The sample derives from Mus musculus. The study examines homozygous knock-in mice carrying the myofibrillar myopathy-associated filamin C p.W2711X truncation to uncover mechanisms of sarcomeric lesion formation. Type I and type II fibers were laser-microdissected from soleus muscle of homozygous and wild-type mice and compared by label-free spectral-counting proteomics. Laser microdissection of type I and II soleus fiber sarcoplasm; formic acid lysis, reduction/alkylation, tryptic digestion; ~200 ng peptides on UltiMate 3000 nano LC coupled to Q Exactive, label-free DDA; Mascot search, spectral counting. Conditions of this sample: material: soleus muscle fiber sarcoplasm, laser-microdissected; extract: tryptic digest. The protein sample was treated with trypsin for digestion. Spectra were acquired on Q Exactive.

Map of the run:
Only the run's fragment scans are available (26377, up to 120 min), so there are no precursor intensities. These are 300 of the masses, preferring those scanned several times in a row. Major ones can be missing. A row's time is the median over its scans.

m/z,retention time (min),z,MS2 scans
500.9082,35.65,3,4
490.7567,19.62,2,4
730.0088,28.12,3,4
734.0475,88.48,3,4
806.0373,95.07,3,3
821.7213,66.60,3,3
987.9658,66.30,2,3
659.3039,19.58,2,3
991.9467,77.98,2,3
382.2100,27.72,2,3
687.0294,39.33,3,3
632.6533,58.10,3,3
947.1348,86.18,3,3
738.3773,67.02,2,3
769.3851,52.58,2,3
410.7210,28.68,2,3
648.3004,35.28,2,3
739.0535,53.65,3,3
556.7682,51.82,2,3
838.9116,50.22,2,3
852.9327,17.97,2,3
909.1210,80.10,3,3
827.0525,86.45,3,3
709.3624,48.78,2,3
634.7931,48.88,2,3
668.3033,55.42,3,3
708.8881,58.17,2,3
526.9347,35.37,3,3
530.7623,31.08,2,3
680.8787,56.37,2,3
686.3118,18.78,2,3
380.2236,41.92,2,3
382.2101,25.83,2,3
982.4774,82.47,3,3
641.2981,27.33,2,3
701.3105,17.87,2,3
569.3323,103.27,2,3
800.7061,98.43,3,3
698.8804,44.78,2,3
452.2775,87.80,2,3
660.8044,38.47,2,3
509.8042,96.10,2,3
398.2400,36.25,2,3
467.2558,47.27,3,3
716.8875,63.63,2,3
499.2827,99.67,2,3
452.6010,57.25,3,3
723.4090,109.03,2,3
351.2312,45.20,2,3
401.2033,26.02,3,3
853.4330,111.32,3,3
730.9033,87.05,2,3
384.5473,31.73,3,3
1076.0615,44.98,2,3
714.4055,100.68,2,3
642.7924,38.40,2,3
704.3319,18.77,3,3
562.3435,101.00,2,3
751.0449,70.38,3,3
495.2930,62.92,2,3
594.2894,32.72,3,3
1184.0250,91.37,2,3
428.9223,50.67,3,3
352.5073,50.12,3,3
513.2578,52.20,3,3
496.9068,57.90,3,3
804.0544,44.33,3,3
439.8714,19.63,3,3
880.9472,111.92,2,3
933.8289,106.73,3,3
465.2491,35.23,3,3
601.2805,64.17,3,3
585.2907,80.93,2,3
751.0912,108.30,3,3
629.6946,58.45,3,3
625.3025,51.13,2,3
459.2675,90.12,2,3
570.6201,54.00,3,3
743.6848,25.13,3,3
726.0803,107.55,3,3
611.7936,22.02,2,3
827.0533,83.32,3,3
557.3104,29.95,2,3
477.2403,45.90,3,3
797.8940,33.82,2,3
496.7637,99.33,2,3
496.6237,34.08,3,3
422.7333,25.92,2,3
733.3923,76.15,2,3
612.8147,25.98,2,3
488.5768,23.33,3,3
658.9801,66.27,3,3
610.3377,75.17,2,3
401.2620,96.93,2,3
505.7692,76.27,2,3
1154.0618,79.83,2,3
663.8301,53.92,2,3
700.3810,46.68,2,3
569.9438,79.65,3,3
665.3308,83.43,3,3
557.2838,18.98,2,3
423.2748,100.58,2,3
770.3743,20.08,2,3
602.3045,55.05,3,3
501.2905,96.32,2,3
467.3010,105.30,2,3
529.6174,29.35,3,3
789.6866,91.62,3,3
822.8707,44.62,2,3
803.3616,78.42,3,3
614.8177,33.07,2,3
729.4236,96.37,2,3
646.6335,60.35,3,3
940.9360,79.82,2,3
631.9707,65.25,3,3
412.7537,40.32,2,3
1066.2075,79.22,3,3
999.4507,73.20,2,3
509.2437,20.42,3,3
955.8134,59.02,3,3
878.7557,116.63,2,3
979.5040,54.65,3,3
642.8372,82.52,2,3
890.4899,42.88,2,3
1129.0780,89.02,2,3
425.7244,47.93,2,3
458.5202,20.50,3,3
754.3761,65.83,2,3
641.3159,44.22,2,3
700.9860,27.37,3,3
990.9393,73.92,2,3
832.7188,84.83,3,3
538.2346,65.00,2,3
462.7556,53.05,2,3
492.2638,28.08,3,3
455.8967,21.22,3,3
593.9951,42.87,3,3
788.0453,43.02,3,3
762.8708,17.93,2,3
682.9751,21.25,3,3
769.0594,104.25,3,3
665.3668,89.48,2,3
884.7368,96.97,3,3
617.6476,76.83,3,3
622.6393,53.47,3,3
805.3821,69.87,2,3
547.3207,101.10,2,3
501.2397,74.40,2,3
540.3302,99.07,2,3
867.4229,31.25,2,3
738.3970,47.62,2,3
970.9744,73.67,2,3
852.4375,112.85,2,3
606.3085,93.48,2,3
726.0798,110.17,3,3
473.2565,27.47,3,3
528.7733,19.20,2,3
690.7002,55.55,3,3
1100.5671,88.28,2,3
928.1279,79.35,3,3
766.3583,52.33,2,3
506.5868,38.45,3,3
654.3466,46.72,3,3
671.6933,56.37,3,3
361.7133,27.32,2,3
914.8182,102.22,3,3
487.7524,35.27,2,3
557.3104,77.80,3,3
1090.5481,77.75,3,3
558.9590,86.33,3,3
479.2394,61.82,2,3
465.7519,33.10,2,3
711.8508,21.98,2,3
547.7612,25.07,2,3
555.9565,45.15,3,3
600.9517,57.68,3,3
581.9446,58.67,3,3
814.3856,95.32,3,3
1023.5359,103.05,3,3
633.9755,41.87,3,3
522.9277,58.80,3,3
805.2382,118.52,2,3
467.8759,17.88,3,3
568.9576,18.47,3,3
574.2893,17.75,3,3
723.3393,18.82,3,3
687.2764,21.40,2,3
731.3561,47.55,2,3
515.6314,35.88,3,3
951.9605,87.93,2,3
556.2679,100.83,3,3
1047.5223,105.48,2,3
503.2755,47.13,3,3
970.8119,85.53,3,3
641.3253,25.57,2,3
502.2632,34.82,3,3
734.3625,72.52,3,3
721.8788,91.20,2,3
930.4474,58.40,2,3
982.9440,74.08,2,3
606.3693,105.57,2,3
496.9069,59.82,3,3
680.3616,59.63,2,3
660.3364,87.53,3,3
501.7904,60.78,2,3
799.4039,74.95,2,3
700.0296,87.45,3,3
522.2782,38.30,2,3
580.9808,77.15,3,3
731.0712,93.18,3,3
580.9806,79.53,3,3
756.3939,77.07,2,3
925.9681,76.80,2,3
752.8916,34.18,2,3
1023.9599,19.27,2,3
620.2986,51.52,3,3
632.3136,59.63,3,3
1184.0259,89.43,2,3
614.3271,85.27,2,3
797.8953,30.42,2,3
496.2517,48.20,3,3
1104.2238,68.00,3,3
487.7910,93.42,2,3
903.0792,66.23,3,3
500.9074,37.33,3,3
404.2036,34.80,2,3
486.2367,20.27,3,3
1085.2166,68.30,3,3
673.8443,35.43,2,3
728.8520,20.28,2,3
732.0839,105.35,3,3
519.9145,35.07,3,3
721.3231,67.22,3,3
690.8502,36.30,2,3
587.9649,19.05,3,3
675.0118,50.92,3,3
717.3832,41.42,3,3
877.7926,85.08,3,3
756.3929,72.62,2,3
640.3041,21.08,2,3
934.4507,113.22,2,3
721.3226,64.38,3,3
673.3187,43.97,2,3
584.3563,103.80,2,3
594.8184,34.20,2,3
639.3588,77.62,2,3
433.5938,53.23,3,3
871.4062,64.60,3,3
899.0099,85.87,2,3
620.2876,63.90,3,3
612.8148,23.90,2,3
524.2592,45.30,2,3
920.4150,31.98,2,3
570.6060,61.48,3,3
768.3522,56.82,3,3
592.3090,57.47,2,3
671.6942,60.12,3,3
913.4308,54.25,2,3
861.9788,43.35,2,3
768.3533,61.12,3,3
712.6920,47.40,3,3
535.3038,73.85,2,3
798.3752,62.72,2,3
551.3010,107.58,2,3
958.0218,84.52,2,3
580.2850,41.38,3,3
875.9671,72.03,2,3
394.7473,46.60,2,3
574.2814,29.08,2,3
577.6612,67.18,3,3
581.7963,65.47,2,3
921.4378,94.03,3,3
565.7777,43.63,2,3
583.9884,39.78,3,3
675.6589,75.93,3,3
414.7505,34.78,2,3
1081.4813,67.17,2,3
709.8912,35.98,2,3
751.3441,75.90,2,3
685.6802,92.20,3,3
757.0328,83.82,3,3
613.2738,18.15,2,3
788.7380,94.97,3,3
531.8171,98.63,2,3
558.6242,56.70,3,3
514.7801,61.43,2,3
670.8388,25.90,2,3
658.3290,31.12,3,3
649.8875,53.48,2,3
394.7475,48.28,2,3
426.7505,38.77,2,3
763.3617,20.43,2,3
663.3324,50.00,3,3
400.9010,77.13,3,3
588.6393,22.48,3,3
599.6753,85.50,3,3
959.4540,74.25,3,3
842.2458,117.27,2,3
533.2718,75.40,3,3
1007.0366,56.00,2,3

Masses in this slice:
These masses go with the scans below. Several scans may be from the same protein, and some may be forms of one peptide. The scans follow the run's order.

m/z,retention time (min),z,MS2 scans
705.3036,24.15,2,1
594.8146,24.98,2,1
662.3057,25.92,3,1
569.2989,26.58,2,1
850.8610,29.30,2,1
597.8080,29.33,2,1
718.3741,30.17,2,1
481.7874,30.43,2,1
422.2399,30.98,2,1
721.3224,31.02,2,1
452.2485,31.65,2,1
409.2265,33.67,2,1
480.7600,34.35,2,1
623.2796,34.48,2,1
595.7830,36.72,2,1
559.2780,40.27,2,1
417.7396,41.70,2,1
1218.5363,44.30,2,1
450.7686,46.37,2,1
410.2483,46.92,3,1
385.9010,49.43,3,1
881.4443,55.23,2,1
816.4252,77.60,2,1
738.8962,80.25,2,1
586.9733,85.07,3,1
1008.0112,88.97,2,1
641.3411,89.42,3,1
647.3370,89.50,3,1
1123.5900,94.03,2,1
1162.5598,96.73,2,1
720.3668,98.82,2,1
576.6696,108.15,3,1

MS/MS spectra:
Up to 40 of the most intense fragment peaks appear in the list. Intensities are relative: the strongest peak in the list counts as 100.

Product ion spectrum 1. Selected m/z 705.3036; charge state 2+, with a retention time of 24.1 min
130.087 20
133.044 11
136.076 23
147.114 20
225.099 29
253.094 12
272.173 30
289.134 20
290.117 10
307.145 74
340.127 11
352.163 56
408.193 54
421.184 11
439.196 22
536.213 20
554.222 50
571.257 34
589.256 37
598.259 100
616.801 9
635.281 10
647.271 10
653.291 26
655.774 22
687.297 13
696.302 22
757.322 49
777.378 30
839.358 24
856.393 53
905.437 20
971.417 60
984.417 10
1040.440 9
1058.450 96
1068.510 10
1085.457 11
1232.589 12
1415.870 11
Interpreted peaks: 598.259 = y10(2+), 1058.450 = y9, 307.145 = y2, 971.417 = y8, 352.163 = b3, 408.193 = y3, 856.393 = y7, 554.222 = b5, 757.322 = y6, 589.256 = y10-H2O(2+), 571.257 = y4, 225.099 = internal-HS, 653.291 = b6, 839.358 = b8, 136.076 = imm(Y), 655.774 = y11(2+), 439.196 = b4, 696.302 = p-H2O(2+), 536.213 = b5-H2O, 147.114 = y1, 289.134 = y2-H2O, 130.087 = y1-NH3, 253.094 = internal-DH, 421.184 = b4-H2O, 340.127 = internal-DHS, 1085.457 = b10-H2O, 133.044 = imm(C(cam)), 984.417 = b9-H2O, 635.281 = b6-H2O, 290.117 = y2-NH3, 1040.440 = y9-H2O
Best candidate: VDHSDVGEYTC(cam)K, probability 0.99
Protein: Titin (Ttn, A2ASS6)

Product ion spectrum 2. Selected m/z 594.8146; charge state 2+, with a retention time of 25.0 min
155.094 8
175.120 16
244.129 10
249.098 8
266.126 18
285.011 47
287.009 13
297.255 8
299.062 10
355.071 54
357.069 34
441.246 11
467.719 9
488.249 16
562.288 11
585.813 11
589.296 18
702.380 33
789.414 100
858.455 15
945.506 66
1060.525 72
Interpreted peaks: 789.414 = y7, 1060.525 = y10, 945.506 = y9, 702.380 = y6, 589.296 = y5, 488.249 = y4, 175.120 = y1, 585.813 = p-H2O(2+), 244.129 = b2
Best candidate: KDGVSITPSER, probability 0.99
Protein: Titin (Ttn, A2ASS6)

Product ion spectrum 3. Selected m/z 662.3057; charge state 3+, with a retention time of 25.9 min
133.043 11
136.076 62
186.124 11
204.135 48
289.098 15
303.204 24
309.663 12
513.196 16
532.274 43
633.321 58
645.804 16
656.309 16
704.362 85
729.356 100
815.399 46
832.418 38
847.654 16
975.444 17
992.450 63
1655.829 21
Interpreted peaks: 729.356 = b8, 704.362 = y7, 992.450 = y9, 136.076 = imm(Y), 633.321 = y6, 204.135 = y2, 815.399 = y8-NH3, 532.274 = y5, 832.418 = y8, 303.204 = y3, 656.309 = p-H2O(3+), 289.098 = internal-C(cam)Q, 133.043 = imm(C(cam)), 186.124 = y2-H2O
Best candidate: VGKGDSGQYTC(cam)QATNDVGK, probability 0.90
Protein: Titin (Ttn, A2ASS6)

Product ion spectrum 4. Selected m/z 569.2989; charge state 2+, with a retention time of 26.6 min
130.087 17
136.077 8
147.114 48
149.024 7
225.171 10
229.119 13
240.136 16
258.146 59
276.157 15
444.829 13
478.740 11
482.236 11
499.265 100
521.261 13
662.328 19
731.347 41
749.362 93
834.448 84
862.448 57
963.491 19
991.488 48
Interpreted peaks: 499.265 = b4, 749.362 = b6, 834.448 = a7, 258.146 = y2-H2O, 862.448 = b7, 991.488 = b8, 147.114 = y1, 731.347 = b6-H2O, 963.491 = y8-H2O, 662.328 = b5, 130.087 = y1-NH3, 276.157 = y2, 482.236 = b4-NH3, 136.077 = imm(Y)
Best candidate: RLNDYSIEK, probability 0.99
Protein: Titin (Ttn, A2ASS6)

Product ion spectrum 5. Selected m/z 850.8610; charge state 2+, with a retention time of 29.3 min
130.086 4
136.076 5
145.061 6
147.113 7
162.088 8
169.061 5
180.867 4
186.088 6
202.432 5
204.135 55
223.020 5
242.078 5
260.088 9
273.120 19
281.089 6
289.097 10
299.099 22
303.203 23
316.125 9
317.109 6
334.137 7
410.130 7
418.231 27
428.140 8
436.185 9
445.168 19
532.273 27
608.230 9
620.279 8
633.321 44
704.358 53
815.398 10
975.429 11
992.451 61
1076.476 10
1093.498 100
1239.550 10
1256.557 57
Against scan 3, the neutral mass is about 284.19 Da lighter. Shared peaks include that scan's y2, y3, y5, y6, y7 and y9. Moved by the same mass: scan 3's b8 to 445.168 (b5 here).
Interpreted peaks: 1093.498 = y10, 992.451 = y9, 1256.557 = y11, 204.135 = y2, 704.358 = y7, 633.321 = y6, 532.273 = y5, 418.231 = y4, 303.203 = y3, 299.099 = b4-H2O, 273.120 = internal-SGQ, 445.168 = b5, 975.429 = y9-NH3, 1076.476 = y10-NH3, 815.398 = y8-NH3, 289.097 = internal-C(cam)Q, 260.088 = b3, 436.185 = internal-SGQY, 608.230 = b6, 428.140 = b5-NH3, 147.113 = y1, 186.088 = internal-GQ, 317.109 = b4, 145.061 = a2, 242.078 = b3-H2O, 136.076 = imm(Y), 130.086 = y1-NH3
Best candidate: GDSGQYTC(cam)QATNDVGK, probability 0.99
Protein: Titin (Ttn, A2ASS6)

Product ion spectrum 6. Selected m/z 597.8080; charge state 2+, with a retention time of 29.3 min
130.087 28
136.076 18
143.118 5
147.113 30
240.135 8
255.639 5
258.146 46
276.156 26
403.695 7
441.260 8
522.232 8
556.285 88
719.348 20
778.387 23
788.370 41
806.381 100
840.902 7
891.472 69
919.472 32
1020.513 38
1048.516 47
Against scan 4, this peptide measures about 57.02 Da heavier. The peaks in common include scan 4's y1 and y2. Moved by the same mass: that scan's b4 to 556.285, b5 to 719.348, b6 to 806.381, b7 to 919.472, b8 to 1048.516.
Interpreted peaks: 806.381 = b6, 556.285 = b4, 891.472 = a7, 1048.516 = b8, 258.146 = y2-H2O, 788.370 = b6-H2O, 1020.513 = a8, 919.472 = b7, 147.113 = y1, 130.087 = y1-NH3, 276.156 = y2, 778.387 = a6, 719.348 = b5, 136.076 = imm(Y), 441.260 = b3, 403.695 = b6(2+)
Best candidate: (cam)-RLNDYSIEK, probability 0.65
Protein: Titin (Ttn, A2ASS6), if the peptide is right

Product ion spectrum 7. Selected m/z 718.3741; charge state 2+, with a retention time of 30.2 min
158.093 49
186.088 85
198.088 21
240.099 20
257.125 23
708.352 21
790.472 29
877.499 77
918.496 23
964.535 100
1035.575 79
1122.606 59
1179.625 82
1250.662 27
Interpreted peaks: 964.535 = y9, 186.088 = b2, 1179.625 = y12, 1035.575 = y10, 877.499 = y8, 1122.606 = y11, 158.093 = a2, 790.472 = y7, 1250.662 = y13, 257.125 = b3, 240.099 = b3-NH3
Best candidate: NAAGSASSSTSLKVK(fo), probability 0.45; or NAAGSASSSTSLK(fo)VK, probability 0.45
Too few site-determining ions to place the modification firmly.
Protein: Titin (Ttn, A2ASS6)

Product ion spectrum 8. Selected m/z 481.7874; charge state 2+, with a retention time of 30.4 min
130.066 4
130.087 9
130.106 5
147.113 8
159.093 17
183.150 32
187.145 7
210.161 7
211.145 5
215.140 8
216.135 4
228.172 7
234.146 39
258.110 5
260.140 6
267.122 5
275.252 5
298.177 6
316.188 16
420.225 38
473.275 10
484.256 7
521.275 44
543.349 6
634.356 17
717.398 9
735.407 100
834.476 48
Interpreted peaks: 735.407 = y6, 834.476 = y7, 521.275 = y4, 234.146 = y2, 420.225 = y3, 159.093 = imm(W), 634.356 = y5, 316.188 = internal-TIT, 473.275 = p-NH3(2+), 717.398 = y6-H2O, 130.087 = y1-NH3, 215.140 = internal-TI, 147.113 = y1, 210.161 = b2-H2O, 228.172 = b2, 187.145 = internal-TI-CO, 543.349 = b5, 298.177 = internal-TIT-H2O, 211.145 = b2-NH3, 216.135 = y2-H2O
Best candidate: KVTITWSK, probability 0.99
Protein: Titin (Ttn, A2ASS6)

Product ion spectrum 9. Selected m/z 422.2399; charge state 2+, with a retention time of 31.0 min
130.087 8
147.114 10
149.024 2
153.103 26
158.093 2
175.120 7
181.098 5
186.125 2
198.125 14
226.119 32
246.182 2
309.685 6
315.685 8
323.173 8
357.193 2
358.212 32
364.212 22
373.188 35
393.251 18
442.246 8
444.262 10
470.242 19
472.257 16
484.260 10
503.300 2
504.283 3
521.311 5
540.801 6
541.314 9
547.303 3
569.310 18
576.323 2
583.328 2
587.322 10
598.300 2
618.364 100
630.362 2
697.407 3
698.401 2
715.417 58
Interpreted peaks: 618.364 = y5, 715.417 = y6, 373.188 = internal-PQF, 226.119 = b2, 358.212 = y6(2+), 470.242 = internal-PPQF, 569.310 = internal-PPQFV, 393.251 = y3, 472.257 = internal-PQFV, 198.125 = a2, 147.114 = y1, 323.173 = b3, 130.087 = y1-NH3, 309.685 = y5(2+), 521.311 = y4, 504.283 = y4-NH3, 246.182 = y2, 503.300 = y4-H2O, 598.300 = b5
Best candidate: (cam)-APPQFVK, probability 0.85
Protein: Titin (Ttn, A2ASS6)

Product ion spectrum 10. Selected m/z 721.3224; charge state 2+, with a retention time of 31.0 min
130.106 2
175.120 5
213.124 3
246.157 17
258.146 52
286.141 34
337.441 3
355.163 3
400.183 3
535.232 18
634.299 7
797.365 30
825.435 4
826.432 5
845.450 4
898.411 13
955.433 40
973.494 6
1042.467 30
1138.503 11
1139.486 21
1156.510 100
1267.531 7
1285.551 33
Interpreted peaks: 1156.510 = y10, 258.146 = a2, 955.433 = y8, 286.141 = b2, 1285.551 = y11, 1042.467 = y9, 797.365 = y6, 1139.486 = y10-NH3, 535.232 = y4, 246.157 = y2, 898.411 = y7, 1138.503 = y10-H2O, 1267.531 = b11, 634.299 = y5, 175.120 = y1, 400.183 = b3
Best candidate: (cam)-VENSGTYVC(cam)EAR, probability 0.50; or VE(cam)NSGTYVC(cam)EAR, probability 0.05
Too few site-determining ions to place the modification firmly.
Protein: Titin (Ttn, A2ASS6), if the peptide is right

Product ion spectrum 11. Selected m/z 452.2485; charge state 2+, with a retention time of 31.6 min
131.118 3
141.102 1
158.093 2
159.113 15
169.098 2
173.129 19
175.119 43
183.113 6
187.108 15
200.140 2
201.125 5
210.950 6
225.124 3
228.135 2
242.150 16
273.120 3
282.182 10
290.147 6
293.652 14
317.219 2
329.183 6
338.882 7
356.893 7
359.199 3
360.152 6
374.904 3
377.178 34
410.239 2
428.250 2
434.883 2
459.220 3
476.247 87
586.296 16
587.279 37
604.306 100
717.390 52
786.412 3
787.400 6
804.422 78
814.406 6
Interpreted peaks: 604.306 = y5, 476.247 = y4, 804.422 = y7, 717.390 = y6, 175.119 = y1, 587.279 = y5-NH3, 377.178 = y3, 173.129 = internal-SI-CO, 586.296 = y5-H2O, 242.150 = internal-IQ, 159.113 = a2, 187.108 = b2, 293.652 = y5-H2O(2+), 282.182 = b3-H2O, 183.113 = internal-SI-H2O, 360.152 = y3-NH3, 329.183 = internal-SIQ, 290.147 = y2, 787.400 = y7-NH3, 201.125 = internal-SI, 786.412 = y7-H2O, 359.199 = y6(2+), 459.220 = y4-NH3, 273.120 = y2-NH3, 158.093 = y1-NH3, 228.135 = internal-QV, 428.250 = b4, 410.239 = b4-H2O, 200.140 = internal-QV-CO, 169.098 = b2-H2O
Best candidate: VSIQVSDR, probability 0.99
Protein: Titin (Ttn, A2ASS6)

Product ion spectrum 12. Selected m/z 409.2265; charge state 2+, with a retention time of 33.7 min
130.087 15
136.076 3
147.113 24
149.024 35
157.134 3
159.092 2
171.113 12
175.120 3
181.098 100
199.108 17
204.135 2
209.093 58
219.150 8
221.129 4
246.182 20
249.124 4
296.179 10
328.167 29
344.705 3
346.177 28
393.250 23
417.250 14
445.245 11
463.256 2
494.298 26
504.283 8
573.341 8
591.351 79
Interpreted peaks: 591.351 = y5, 209.093 = b2-H2O, 328.167 = internal-PTF-H2O, 346.177 = internal-PTF, 494.298 = y4, 147.113 = y1, 393.250 = y3, 246.182 = y2, 199.108 = a2, 130.087 = y1-NH3, 445.245 = internal-PTFV, 296.179 = y5(2+), 573.341 = y5-H2O, 221.129 = internal-TF-CO, 249.124 = internal-TF, 344.705 = y6(2+)
Best candidate: EPPTFVK, probability 0.98
Protein: Titin (Ttn, A2ASS6)

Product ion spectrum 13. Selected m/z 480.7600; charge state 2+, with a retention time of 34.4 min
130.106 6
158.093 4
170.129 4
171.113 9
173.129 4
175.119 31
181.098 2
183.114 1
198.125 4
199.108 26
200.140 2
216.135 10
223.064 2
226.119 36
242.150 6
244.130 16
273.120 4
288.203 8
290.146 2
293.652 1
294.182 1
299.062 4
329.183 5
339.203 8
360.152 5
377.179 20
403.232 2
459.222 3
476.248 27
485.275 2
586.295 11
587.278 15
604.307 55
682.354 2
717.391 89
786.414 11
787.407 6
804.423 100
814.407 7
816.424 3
Compared with scan 11, the neutral mass is about 57.02 Da heavier. Recurring here: scan 11's y1, y2, y3, y4, y5, y6 and y7. Moved by the same mass: scan 11's b2 to 244.130, b4 to 485.275.
Interpreted peaks: 804.423 = y7, 717.391 = y6, 604.307 = y5, 226.119 = b2-H2O, 175.119 = y1, 476.248 = y4, 377.179 = y3, 244.130 = b2, 587.278 = y5-NH3, 586.295 = y5-H2O, 216.135 = a2, 339.203 = b3-H2O, 242.150 = internal-IQ, 329.183 = internal-SIQ, 360.152 = y3-NH3, 273.120 = y2-NH3, 158.093 = y1-NH3, 459.222 = y4-NH3, 290.146 = y2, 485.275 = b4, 293.652 = y5-H2O(2+)
Best candidate: (cam)-VSIQVSDR, probability 0.90
Protein: Titin (Ttn, A2ASS6)

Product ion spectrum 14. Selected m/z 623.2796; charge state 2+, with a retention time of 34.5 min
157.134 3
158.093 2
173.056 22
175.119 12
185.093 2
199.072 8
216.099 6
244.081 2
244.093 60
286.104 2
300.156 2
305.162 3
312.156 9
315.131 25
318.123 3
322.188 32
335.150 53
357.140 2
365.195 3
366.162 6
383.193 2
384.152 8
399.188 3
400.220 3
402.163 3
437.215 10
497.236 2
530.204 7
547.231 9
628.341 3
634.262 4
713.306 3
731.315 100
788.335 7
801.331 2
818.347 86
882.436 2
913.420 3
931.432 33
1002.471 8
Interpreted peaks: 731.315 = y6, 818.347 = y7, 244.093 = b3, 335.150 = y2, 931.432 = y8, 315.131 = b4, 173.056 = b2, 175.119 = y1, 547.231 = y4, 1002.471 = y9, 530.204 = y4-NH3, 366.162 = y6(2+), 216.099 = a3, 634.262 = y5, 713.306 = y6-H2O, 318.123 = y2-NH3, 913.420 = y8-H2O, 497.236 = b6-H2O, 185.093 = internal-SP, 158.093 = y1-NH3
Best candidate: DGAALSPSPDC(cam)R, probability 0.99
Protein: Titin (Ttn, A2ASS6)

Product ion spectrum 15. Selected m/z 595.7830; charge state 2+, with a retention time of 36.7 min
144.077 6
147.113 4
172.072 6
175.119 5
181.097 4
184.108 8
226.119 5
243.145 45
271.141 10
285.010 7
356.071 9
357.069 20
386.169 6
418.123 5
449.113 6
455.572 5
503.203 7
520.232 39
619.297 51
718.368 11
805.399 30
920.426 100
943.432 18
Interpreted peaks: 920.426 = y9, 619.297 = y6, 243.145 = a2, 520.232 = y5, 805.399 = y8, 718.368 = y7, 271.141 = b2, 503.203 = y5-NH3, 386.169 = b3, 172.072 = b1, 144.077 = a1, 175.119 = y1
Best candidate: (cam)-NVDSVVGGAC(cam)R, probability 0.90
Protein: Titin (Ttn, A2ASS6)

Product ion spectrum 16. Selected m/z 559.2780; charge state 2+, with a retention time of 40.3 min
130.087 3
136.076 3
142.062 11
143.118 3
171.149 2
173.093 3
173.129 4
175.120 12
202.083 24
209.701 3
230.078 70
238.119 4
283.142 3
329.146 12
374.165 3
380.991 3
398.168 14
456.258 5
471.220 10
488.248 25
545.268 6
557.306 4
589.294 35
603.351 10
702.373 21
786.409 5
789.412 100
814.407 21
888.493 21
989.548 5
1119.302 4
Compared with scan 2, this peptide measures about 71.07 Da lighter. The peaks in common include that scan's y1, y4, y5, y6 and y7.
Interpreted peaks: 789.412 = y7, 230.078 = b2, 589.294 = y5, 488.248 = y4, 202.083 = a2, 814.407 = b8, 702.373 = y6, 398.168 = b4-H2O, 175.120 = y1, 329.146 = b3, 471.220 = y4-NH3, 374.165 = y3-NH3
Best candidate: (cam)-DGVSITPSER, probability 0.70
Protein: Titin (Ttn, A2ASS6), if the peptide is right

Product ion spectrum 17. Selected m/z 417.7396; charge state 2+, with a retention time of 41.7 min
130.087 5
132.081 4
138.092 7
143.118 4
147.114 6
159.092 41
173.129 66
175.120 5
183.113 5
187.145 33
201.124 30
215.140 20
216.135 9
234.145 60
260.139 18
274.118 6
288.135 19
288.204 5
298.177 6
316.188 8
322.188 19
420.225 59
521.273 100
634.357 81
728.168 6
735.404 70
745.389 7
Compared with scan 8, the neutral mass is about 128.10 Da lighter. The peaks in common include scan 8's y1, y2, y3, y4, y5 and y6.
Interpreted peaks: 521.273 = y4, 634.357 = y5, 735.404 = y6, 173.129 = a2, 234.145 = y2, 420.225 = y3, 159.092 = imm(W), 187.145 = internal-TI-CO, 201.124 = b2, 215.140 = internal-TI, 288.135 = internal-TW, 260.139 = internal-TW-CO, 216.135 = y2-H2O, 316.188 = internal-TIT, 147.114 = y1, 298.177 = internal-TIT-H2O, 274.118 = internal-WS, 183.113 = b2-H2O, 130.087 = y1-NH3
Best candidate: VTITWSK, probability 0.99
Protein: Titin (Ttn, A2ASS6)

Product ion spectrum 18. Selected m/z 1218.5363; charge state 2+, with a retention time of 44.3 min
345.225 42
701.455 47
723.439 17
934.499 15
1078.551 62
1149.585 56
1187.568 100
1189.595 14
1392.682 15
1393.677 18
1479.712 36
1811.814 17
Interpreted peaks: 1078.551 = y12, 1149.585 = y13, 345.225 = y3, 1479.712 = y16, 1393.677 = y15+i, 1811.814 = y19, 934.499 = y10, 1392.682 = y15
Best candidate: DSGTYTC(cam)TASNEAGSSSSSAAVAVR, probability 0.90
Protein: Titin (Ttn, A2ASS6)

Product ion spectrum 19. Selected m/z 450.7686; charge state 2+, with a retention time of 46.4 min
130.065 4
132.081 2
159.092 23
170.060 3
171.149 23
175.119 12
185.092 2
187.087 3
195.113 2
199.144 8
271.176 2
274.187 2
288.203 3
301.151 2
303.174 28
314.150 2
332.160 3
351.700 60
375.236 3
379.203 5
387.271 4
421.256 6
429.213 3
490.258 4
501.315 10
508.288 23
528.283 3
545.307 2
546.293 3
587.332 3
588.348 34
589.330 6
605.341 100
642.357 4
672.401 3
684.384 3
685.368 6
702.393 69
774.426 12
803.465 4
Interpreted peaks: 605.341 = y5, 702.393 = y6, 351.700 = y6(2+), 303.174 = y5(2+), 508.288 = y4, 171.149 = a2, 175.119 = y1, 199.144 = b2, 685.368 = y6-NH3, 421.256 = y3, 375.236 = b4-H2O, 528.283 = internal-PPSFV, 429.213 = internal-PPSF, 332.160 = internal-PSF, 684.384 = y6-H2O, 587.332 = y5-H2O, 314.150 = internal-PSF-H2O, 274.187 = y2, 185.092 = internal-PS, 195.113 = internal-PP
Best candidate: VVPPSFVR, probability 0.99
Protein: Titin (Ttn, A2ASS6)

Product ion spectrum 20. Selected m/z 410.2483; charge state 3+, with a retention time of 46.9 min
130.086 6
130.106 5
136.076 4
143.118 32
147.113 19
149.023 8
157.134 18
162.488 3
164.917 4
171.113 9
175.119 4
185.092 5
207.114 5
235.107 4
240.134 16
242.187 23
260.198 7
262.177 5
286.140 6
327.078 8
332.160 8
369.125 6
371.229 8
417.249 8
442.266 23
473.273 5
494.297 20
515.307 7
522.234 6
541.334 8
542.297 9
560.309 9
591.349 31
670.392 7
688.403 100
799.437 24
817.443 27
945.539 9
Interpreted peaks: 688.403 = y6, 143.118 = a2, 591.349 = y5, 817.443 = y7, 799.437 = y7-H2O, 442.266 = internal-ALKE, 242.187 = y2-H2O, 494.297 = y4, 147.113 = y1, 171.113 = b2, 945.539 = y8, 542.297 = internal-PPSFI, 332.160 = internal-PSF, 371.229 = internal-LKE, 541.334 = b5, 260.198 = y2, 670.392 = y6-H2O, 130.086 = y1-NH3, 473.273 = y8(2+), 207.114 = internal-SF-CO, 185.092 = internal-PS, 235.107 = internal-SF
Best candidate: VALKEPPSFIK, probability 0.99
Protein: Titin (Ttn, A2ASS6)

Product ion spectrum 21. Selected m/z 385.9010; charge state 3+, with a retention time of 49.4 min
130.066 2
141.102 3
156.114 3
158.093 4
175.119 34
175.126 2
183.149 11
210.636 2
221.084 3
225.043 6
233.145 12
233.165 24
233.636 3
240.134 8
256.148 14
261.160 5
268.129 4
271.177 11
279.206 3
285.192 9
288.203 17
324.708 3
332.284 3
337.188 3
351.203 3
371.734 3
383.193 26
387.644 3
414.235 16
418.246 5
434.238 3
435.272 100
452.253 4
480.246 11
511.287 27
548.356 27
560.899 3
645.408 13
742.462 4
Interpreted peaks: 435.272 = y3, 175.119 = y1, 511.287 = b4, 548.356 = y4, 233.165 = internal-IF-CO, 288.203 = y2, 414.235 = b3, 256.148 = b4(2+), 645.408 = y5, 271.177 = y2-NH3, 285.192 = b2, 418.246 = y3-NH3, 261.160 = internal-IF, 158.093 = y1-NH3, 742.462 = y6, 452.253 = internal-KEPP, 371.734 = y6(2+)
Best candidate: (cam)-VKEPPIFIR, probability 0.70
Protein: Titin (Ttn, A2ASS6), if the peptide is right

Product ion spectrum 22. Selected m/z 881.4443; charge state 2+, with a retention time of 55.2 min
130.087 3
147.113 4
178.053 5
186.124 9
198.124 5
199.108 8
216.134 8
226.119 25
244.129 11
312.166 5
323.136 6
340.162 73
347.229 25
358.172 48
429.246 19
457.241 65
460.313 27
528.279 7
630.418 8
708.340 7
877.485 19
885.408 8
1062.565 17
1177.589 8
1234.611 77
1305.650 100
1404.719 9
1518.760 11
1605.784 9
Interpreted peaks: 1305.650 = y13, 1234.611 = y12, 340.162 = b3-H2O, 457.241 = b4, 358.172 = b3, 460.313 = y4, 226.119 = b2-H2O, 347.229 = y3, 429.246 = a4, 877.485 = y8, 1062.565 = y10, 244.129 = b2, 1518.760 = y15, 1404.719 = y14, 1605.784 = y16, 1177.589 = y11, 216.134 = a2, 885.408 = b9, 630.418 = y6, 528.279 = b5, 147.113 = y1, 130.087 = y1-NH3
Best candidate: (cam)-VSNVAGDNAC(cam)SGILTVK, probability 0.90
Protein: Titin (Ttn, A2ASS6)

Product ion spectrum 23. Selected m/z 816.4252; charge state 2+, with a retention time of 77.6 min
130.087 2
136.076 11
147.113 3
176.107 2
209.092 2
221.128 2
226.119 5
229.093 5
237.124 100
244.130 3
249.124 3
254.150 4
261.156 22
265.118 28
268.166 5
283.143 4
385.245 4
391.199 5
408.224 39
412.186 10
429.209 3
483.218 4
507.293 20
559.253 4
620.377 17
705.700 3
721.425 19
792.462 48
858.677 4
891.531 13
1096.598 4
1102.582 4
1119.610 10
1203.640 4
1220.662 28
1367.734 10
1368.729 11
Interpreted peaks: 237.124 = a2, 792.462 = y7, 408.224 = y3, 265.118 = b2, 1220.662 = y11, 261.156 = y2, 507.293 = y4, 721.425 = y6, 620.377 = y5, 891.531 = y8, 136.076 = imm(Y), 1368.729 = y12+i, 1367.734 = y12, 412.186 = b3, 1119.610 = y10, 229.093 = internal-NN, 391.199 = y3-NH3, 1102.582 = y10-NH3, 1203.640 = y11-NH3, 385.245 = internal-VATL, 249.124 = internal-FT, 244.130 = y2-NH3, 147.113 = y1, 429.209 = internal-TNNV, 130.087 = y1-NH3, 221.128 = internal-FT-CO
Best candidate: TYFTNNVATLVFNK, probability 0.99
Protein: Titin (Ttn, A2ASS6)

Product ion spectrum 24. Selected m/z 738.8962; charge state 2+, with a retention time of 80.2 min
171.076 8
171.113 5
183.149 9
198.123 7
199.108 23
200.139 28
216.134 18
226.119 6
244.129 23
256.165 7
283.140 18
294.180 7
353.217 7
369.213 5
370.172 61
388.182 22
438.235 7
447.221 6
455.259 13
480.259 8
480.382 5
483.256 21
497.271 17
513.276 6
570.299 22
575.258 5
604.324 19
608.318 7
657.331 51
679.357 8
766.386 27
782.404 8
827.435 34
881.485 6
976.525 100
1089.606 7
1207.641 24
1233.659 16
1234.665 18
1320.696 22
Interpreted peaks: 976.525 = y8, 370.172 = b4-H2O, 766.386 = y6, 244.129 = b2, 388.182 = b4, 1320.696 = y12, 483.256 = b5-H2O, 283.140 = b3-H2O, 1234.665 = y11+i, 216.134 = a2, 497.271 = internal-PISAQ, 1233.659 = y11, 480.259 = y3, 679.357 = y5, 608.318 = y4, 1089.606 = y9, 294.180 = y2, 226.119 = b2-H2O, 369.213 = internal-PISA
Best candidate: (cam)-VSGSLPISAQWFK, probability 0.85
Protein: Titin (Ttn, A2ASS6)

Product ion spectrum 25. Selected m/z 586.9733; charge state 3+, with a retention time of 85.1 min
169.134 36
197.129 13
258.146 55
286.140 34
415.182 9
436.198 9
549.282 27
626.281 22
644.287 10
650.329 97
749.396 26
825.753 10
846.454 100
Interpreted peaks: 846.454 = y7, 650.329 = y5, 258.146 = a2, 169.134 = internal-PV-CO, 286.140 = b2, 549.282 = y4, 749.396 = y6, 626.281 = b5-H2O, 197.129 = internal-PV, 644.287 = b5, 415.182 = b3, 436.198 = y3
Best candidate: (cam)-DIEQTVGLPVTLTC(cam)R, probability 0.70
Protein: Titin (Ttn, A2ASS6), if the peptide is right

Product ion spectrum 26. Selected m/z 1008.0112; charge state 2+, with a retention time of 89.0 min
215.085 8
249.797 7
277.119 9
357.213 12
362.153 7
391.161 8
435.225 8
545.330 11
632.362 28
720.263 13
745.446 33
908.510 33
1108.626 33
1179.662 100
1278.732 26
Interpreted peaks: 1179.662 = y11, 745.446 = y7, 908.510 = y8, 1108.626 = y10, 632.362 = y6, 1278.732 = y12, 720.263 = b6-NH3, 357.213 = y3-H2O, 545.330 = y5, 277.119 = internal-FE, 435.225 = internal-ASLY, 391.161 = internal-FEN, 215.085 = b2-H2O, 362.153 = b3-H2O
Best candidate: MTFENNVASLYLSGIEVK, probability 0.90
Protein: Titin (Ttn, A2ASS6)

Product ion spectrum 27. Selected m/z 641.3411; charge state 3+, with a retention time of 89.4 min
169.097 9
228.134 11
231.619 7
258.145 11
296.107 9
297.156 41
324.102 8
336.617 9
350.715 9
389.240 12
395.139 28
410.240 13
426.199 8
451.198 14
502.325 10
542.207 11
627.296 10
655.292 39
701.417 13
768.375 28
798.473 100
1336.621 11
Interpreted peaks: 798.473 = y7, 297.156 = internal-PAQ, 655.292 = b5, 768.375 = b6, 395.139 = b3, 701.417 = y6, 410.240 = internal-PAQI, 389.240 = y3, 542.207 = b4, 258.145 = y2-H2O, 228.134 = internal-VQ, 502.325 = y4, 627.296 = a5, 169.097 = internal-PA, 296.107 = a2, 426.199 = internal-QEPA, 324.102 = b2
Best candidate: C(cam)YAFLLVQEPAQIIEK, probability 0.99
Protein: Titin (Ttn, A2ASS6)

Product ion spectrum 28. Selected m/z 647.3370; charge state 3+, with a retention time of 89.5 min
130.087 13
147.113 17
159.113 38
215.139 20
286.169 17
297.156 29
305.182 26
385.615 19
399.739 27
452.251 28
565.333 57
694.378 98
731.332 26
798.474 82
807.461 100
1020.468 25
Interpreted peaks: 807.461 = y7, 694.378 = y6, 565.333 = y5, 159.113 = a2, 452.251 = y4, 305.182 = y3, 731.332 = b6, 1020.468 = b9, 215.139 = internal-TI, 147.113 = y1, 130.087 = y1-NH3
Best candidate: SVWKDDTSTILELFSAK, probability 0.99
Protein: Titin (Ttn, A2ASS6)

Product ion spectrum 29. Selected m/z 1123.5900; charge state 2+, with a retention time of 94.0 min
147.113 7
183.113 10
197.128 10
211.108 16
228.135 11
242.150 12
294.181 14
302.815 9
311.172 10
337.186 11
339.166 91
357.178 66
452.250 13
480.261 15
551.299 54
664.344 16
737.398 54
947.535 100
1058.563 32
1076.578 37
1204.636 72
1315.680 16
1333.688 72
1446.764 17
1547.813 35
Interpreted peaks: 947.535 = y8, 339.166 = b3-H2O, 1333.688 = y12, 1204.636 = y11, 357.178 = b3, 737.398 = y6, 551.299 = y4, 1076.578 = y9, 1547.813 = y14, 1058.563 = y9-H2O, 1446.764 = y13, 1315.680 = y12-H2O, 211.108 = b2-H2O, 480.261 = y3, 294.181 = y2, 452.250 = b4-H2O, 242.150 = internal-QL, 228.135 = internal-VQ, 147.113 = y1
Best candidate: EVQLQTTIEGAEPISVAWFK, probability 0.99
Protein: Titin (Ttn, A2ASS6)

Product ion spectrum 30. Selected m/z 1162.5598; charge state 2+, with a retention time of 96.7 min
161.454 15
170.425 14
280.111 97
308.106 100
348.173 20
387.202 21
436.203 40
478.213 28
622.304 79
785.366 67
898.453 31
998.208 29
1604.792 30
Interpreted peaks: 308.106 = b2, 280.111 = a2, 622.304 = y6, 785.366 = y7, 436.203 = y4, 898.453 = y8, 1604.792 = y15, 478.213 = b4
Best candidate: C(cam)FIGLEGSTSFLNLYSVDSSK, probability 0.90
Protein: Titin (Ttn, A2ASS6)

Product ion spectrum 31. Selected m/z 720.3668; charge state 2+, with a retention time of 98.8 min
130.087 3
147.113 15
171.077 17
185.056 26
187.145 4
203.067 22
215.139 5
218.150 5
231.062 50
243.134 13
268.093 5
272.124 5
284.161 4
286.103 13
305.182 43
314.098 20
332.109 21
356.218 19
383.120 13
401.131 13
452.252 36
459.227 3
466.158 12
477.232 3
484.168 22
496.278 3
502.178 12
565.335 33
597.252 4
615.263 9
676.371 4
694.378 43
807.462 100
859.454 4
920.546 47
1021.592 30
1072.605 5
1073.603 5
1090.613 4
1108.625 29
Compared with scan 28, the neutral mass is about 500.27 Da lighter. The peaks in common include scan 28's y1, y3, y4, y5, y6 and y7. Shifted by that mass: that scan's b6 to 231.062 (b2 here).
Interpreted peaks: 807.462 = y7, 231.062 = b2, 920.546 = y8, 694.378 = y6, 305.182 = y3, 452.252 = y4, 565.335 = y5, 1021.592 = y9, 1108.625 = y10, 203.067 = a2, 332.109 = b3, 314.098 = b3-H2O, 356.218 = internal-ILE, 147.113 = y1, 401.131 = b4-H2O, 243.134 = internal-LE, 502.178 = b5-H2O, 615.263 = b6-H2O, 215.139 = internal-TI, 218.150 = y2, 1090.613 = y10-H2O, 676.371 = y6-H2O, 187.145 = internal-TI-CO, 477.232 = internal-ELFS, 130.087 = y1-NH3
Best candidate: DDTSTILELFSAK, probability 0.99
Protein: Titin (Ttn, A2ASS6)

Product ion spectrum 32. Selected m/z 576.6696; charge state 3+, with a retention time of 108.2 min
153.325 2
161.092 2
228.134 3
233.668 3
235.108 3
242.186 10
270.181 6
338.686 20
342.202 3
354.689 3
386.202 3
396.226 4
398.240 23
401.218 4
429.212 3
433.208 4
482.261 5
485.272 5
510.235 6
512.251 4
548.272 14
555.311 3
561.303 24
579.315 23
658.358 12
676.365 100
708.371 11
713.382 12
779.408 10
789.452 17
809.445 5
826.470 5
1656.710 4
Interpreted peaks: 676.365 = y6, 561.303 = y5-H2O, 579.315 = y5, 338.686 = y6(2+), 789.452 = y7, 713.382 = b7, 658.358 = y6-H2O, 482.261 = y4, 826.470 = b8, 809.445 = b8-NH3, 485.272 = b5, 433.208 = internal-PSFT, 386.202 = b4, 429.212 = internal-PPSF, 342.202 = internal-LDL, 235.108 = internal-SF, 228.134 = internal-IN
Best candidate: ASINVLDLIIPPSFTK, probability 0.99
Protein: Titin (Ttn, A2ASS6)

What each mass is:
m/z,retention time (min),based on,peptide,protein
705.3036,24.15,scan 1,VDHSDVGEYTC(cam)K,Ttn
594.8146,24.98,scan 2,KDGVSITPSER,Ttn
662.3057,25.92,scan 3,VGKGDSGQYTC(cam)QATNDVGK,Ttn
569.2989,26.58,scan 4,RLNDYSIEK,Ttn
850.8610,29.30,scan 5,GDSGQYTC(cam)QATNDVGK,Ttn
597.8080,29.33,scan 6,(cam)-RLNDYSIEK (uncertain),"Ttn, if the peptide is right"
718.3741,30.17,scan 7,NAAGSASSSTSLKVK(fo) (site uncertain),Ttn
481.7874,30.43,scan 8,KVTITWSK,Ttn
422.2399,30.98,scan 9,(cam)-APPQFVK,Ttn
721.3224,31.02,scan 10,(cam)-VENSGTYVC(cam)EAR (only a guess),"Ttn, if the peptide is right"
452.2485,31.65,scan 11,VSIQVSDR,Ttn
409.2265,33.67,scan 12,EPPTFVK,Ttn
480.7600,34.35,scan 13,(cam)-VSIQVSDR,Ttn
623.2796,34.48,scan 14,DGAALSPSPDC(cam)R,Ttn
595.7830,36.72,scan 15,(cam)-NVDSVVGGAC(cam)R,Ttn
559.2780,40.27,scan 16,(cam)-DGVSITPSER (uncertain),"Ttn, if the peptide is right"
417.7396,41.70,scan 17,VTITWSK,Ttn
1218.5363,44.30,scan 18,DSGTYTC(cam)TASNEAGSSSSSAAVAVR,Ttn
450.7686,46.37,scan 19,VVPPSFVR,Ttn
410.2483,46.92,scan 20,VALKEPPSFIK,Ttn
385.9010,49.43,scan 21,(cam)-VKEPPIFIR (uncertain),"Ttn, if the peptide is right"
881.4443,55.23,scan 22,(cam)-VSNVAGDNAC(cam)SGILTVK,Ttn
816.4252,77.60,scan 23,TYFTNNVATLVFNK,Ttn
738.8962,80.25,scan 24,(cam)-VSGSLPISAQWFK,Ttn
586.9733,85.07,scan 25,(cam)-DIEQTVGLPVTLTC(cam)R (uncertain),"Ttn, if the peptide is right"
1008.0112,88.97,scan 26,MTFENNVASLYLSGIEVK,Ttn
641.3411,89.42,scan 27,C(cam)YAFLLVQEPAQIIEK,Ttn
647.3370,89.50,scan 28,SVWKDDTSTILELFSAK,Ttn
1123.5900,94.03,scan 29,EVQLQTTIEGAEPISVAWFK,Ttn
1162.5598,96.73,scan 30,C(cam)FIGLEGSTSFLNLYSVDSSK,Ttn
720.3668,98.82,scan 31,DDTSTILELFSAK,Ttn
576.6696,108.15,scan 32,ASINVLDLIIPPSFTK,Ttn

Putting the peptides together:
- Scans 1, 2, 3, 4, 5, 7, 8, 9, 11, 12, 13, 14, 15, 17, 18, 19, 20, 22, 23, 24, 26, 27, 28, 29, 30, 31 and 32: 26 peptides of Titin (Ttn, A2ASS6). These scans cover residues 4475-4486, 4560-4567, 4598-4622, 4810-4816, 5009-5019, 5422-5439, 5552-5567, 5703-5719, 5930-5940, 6019-6034, 6148-6160, 6199-6215, 6264-6284, 6909-6919, 7015-7028, 7221-7239, 7626-7633, 7970-7981, 8270-8284, 8378-8384, 8396-8415, 8559-8566 and 8761-8769 of its 35213 residues. Scans 6, 10, 16, 21 and 25 may belong here too.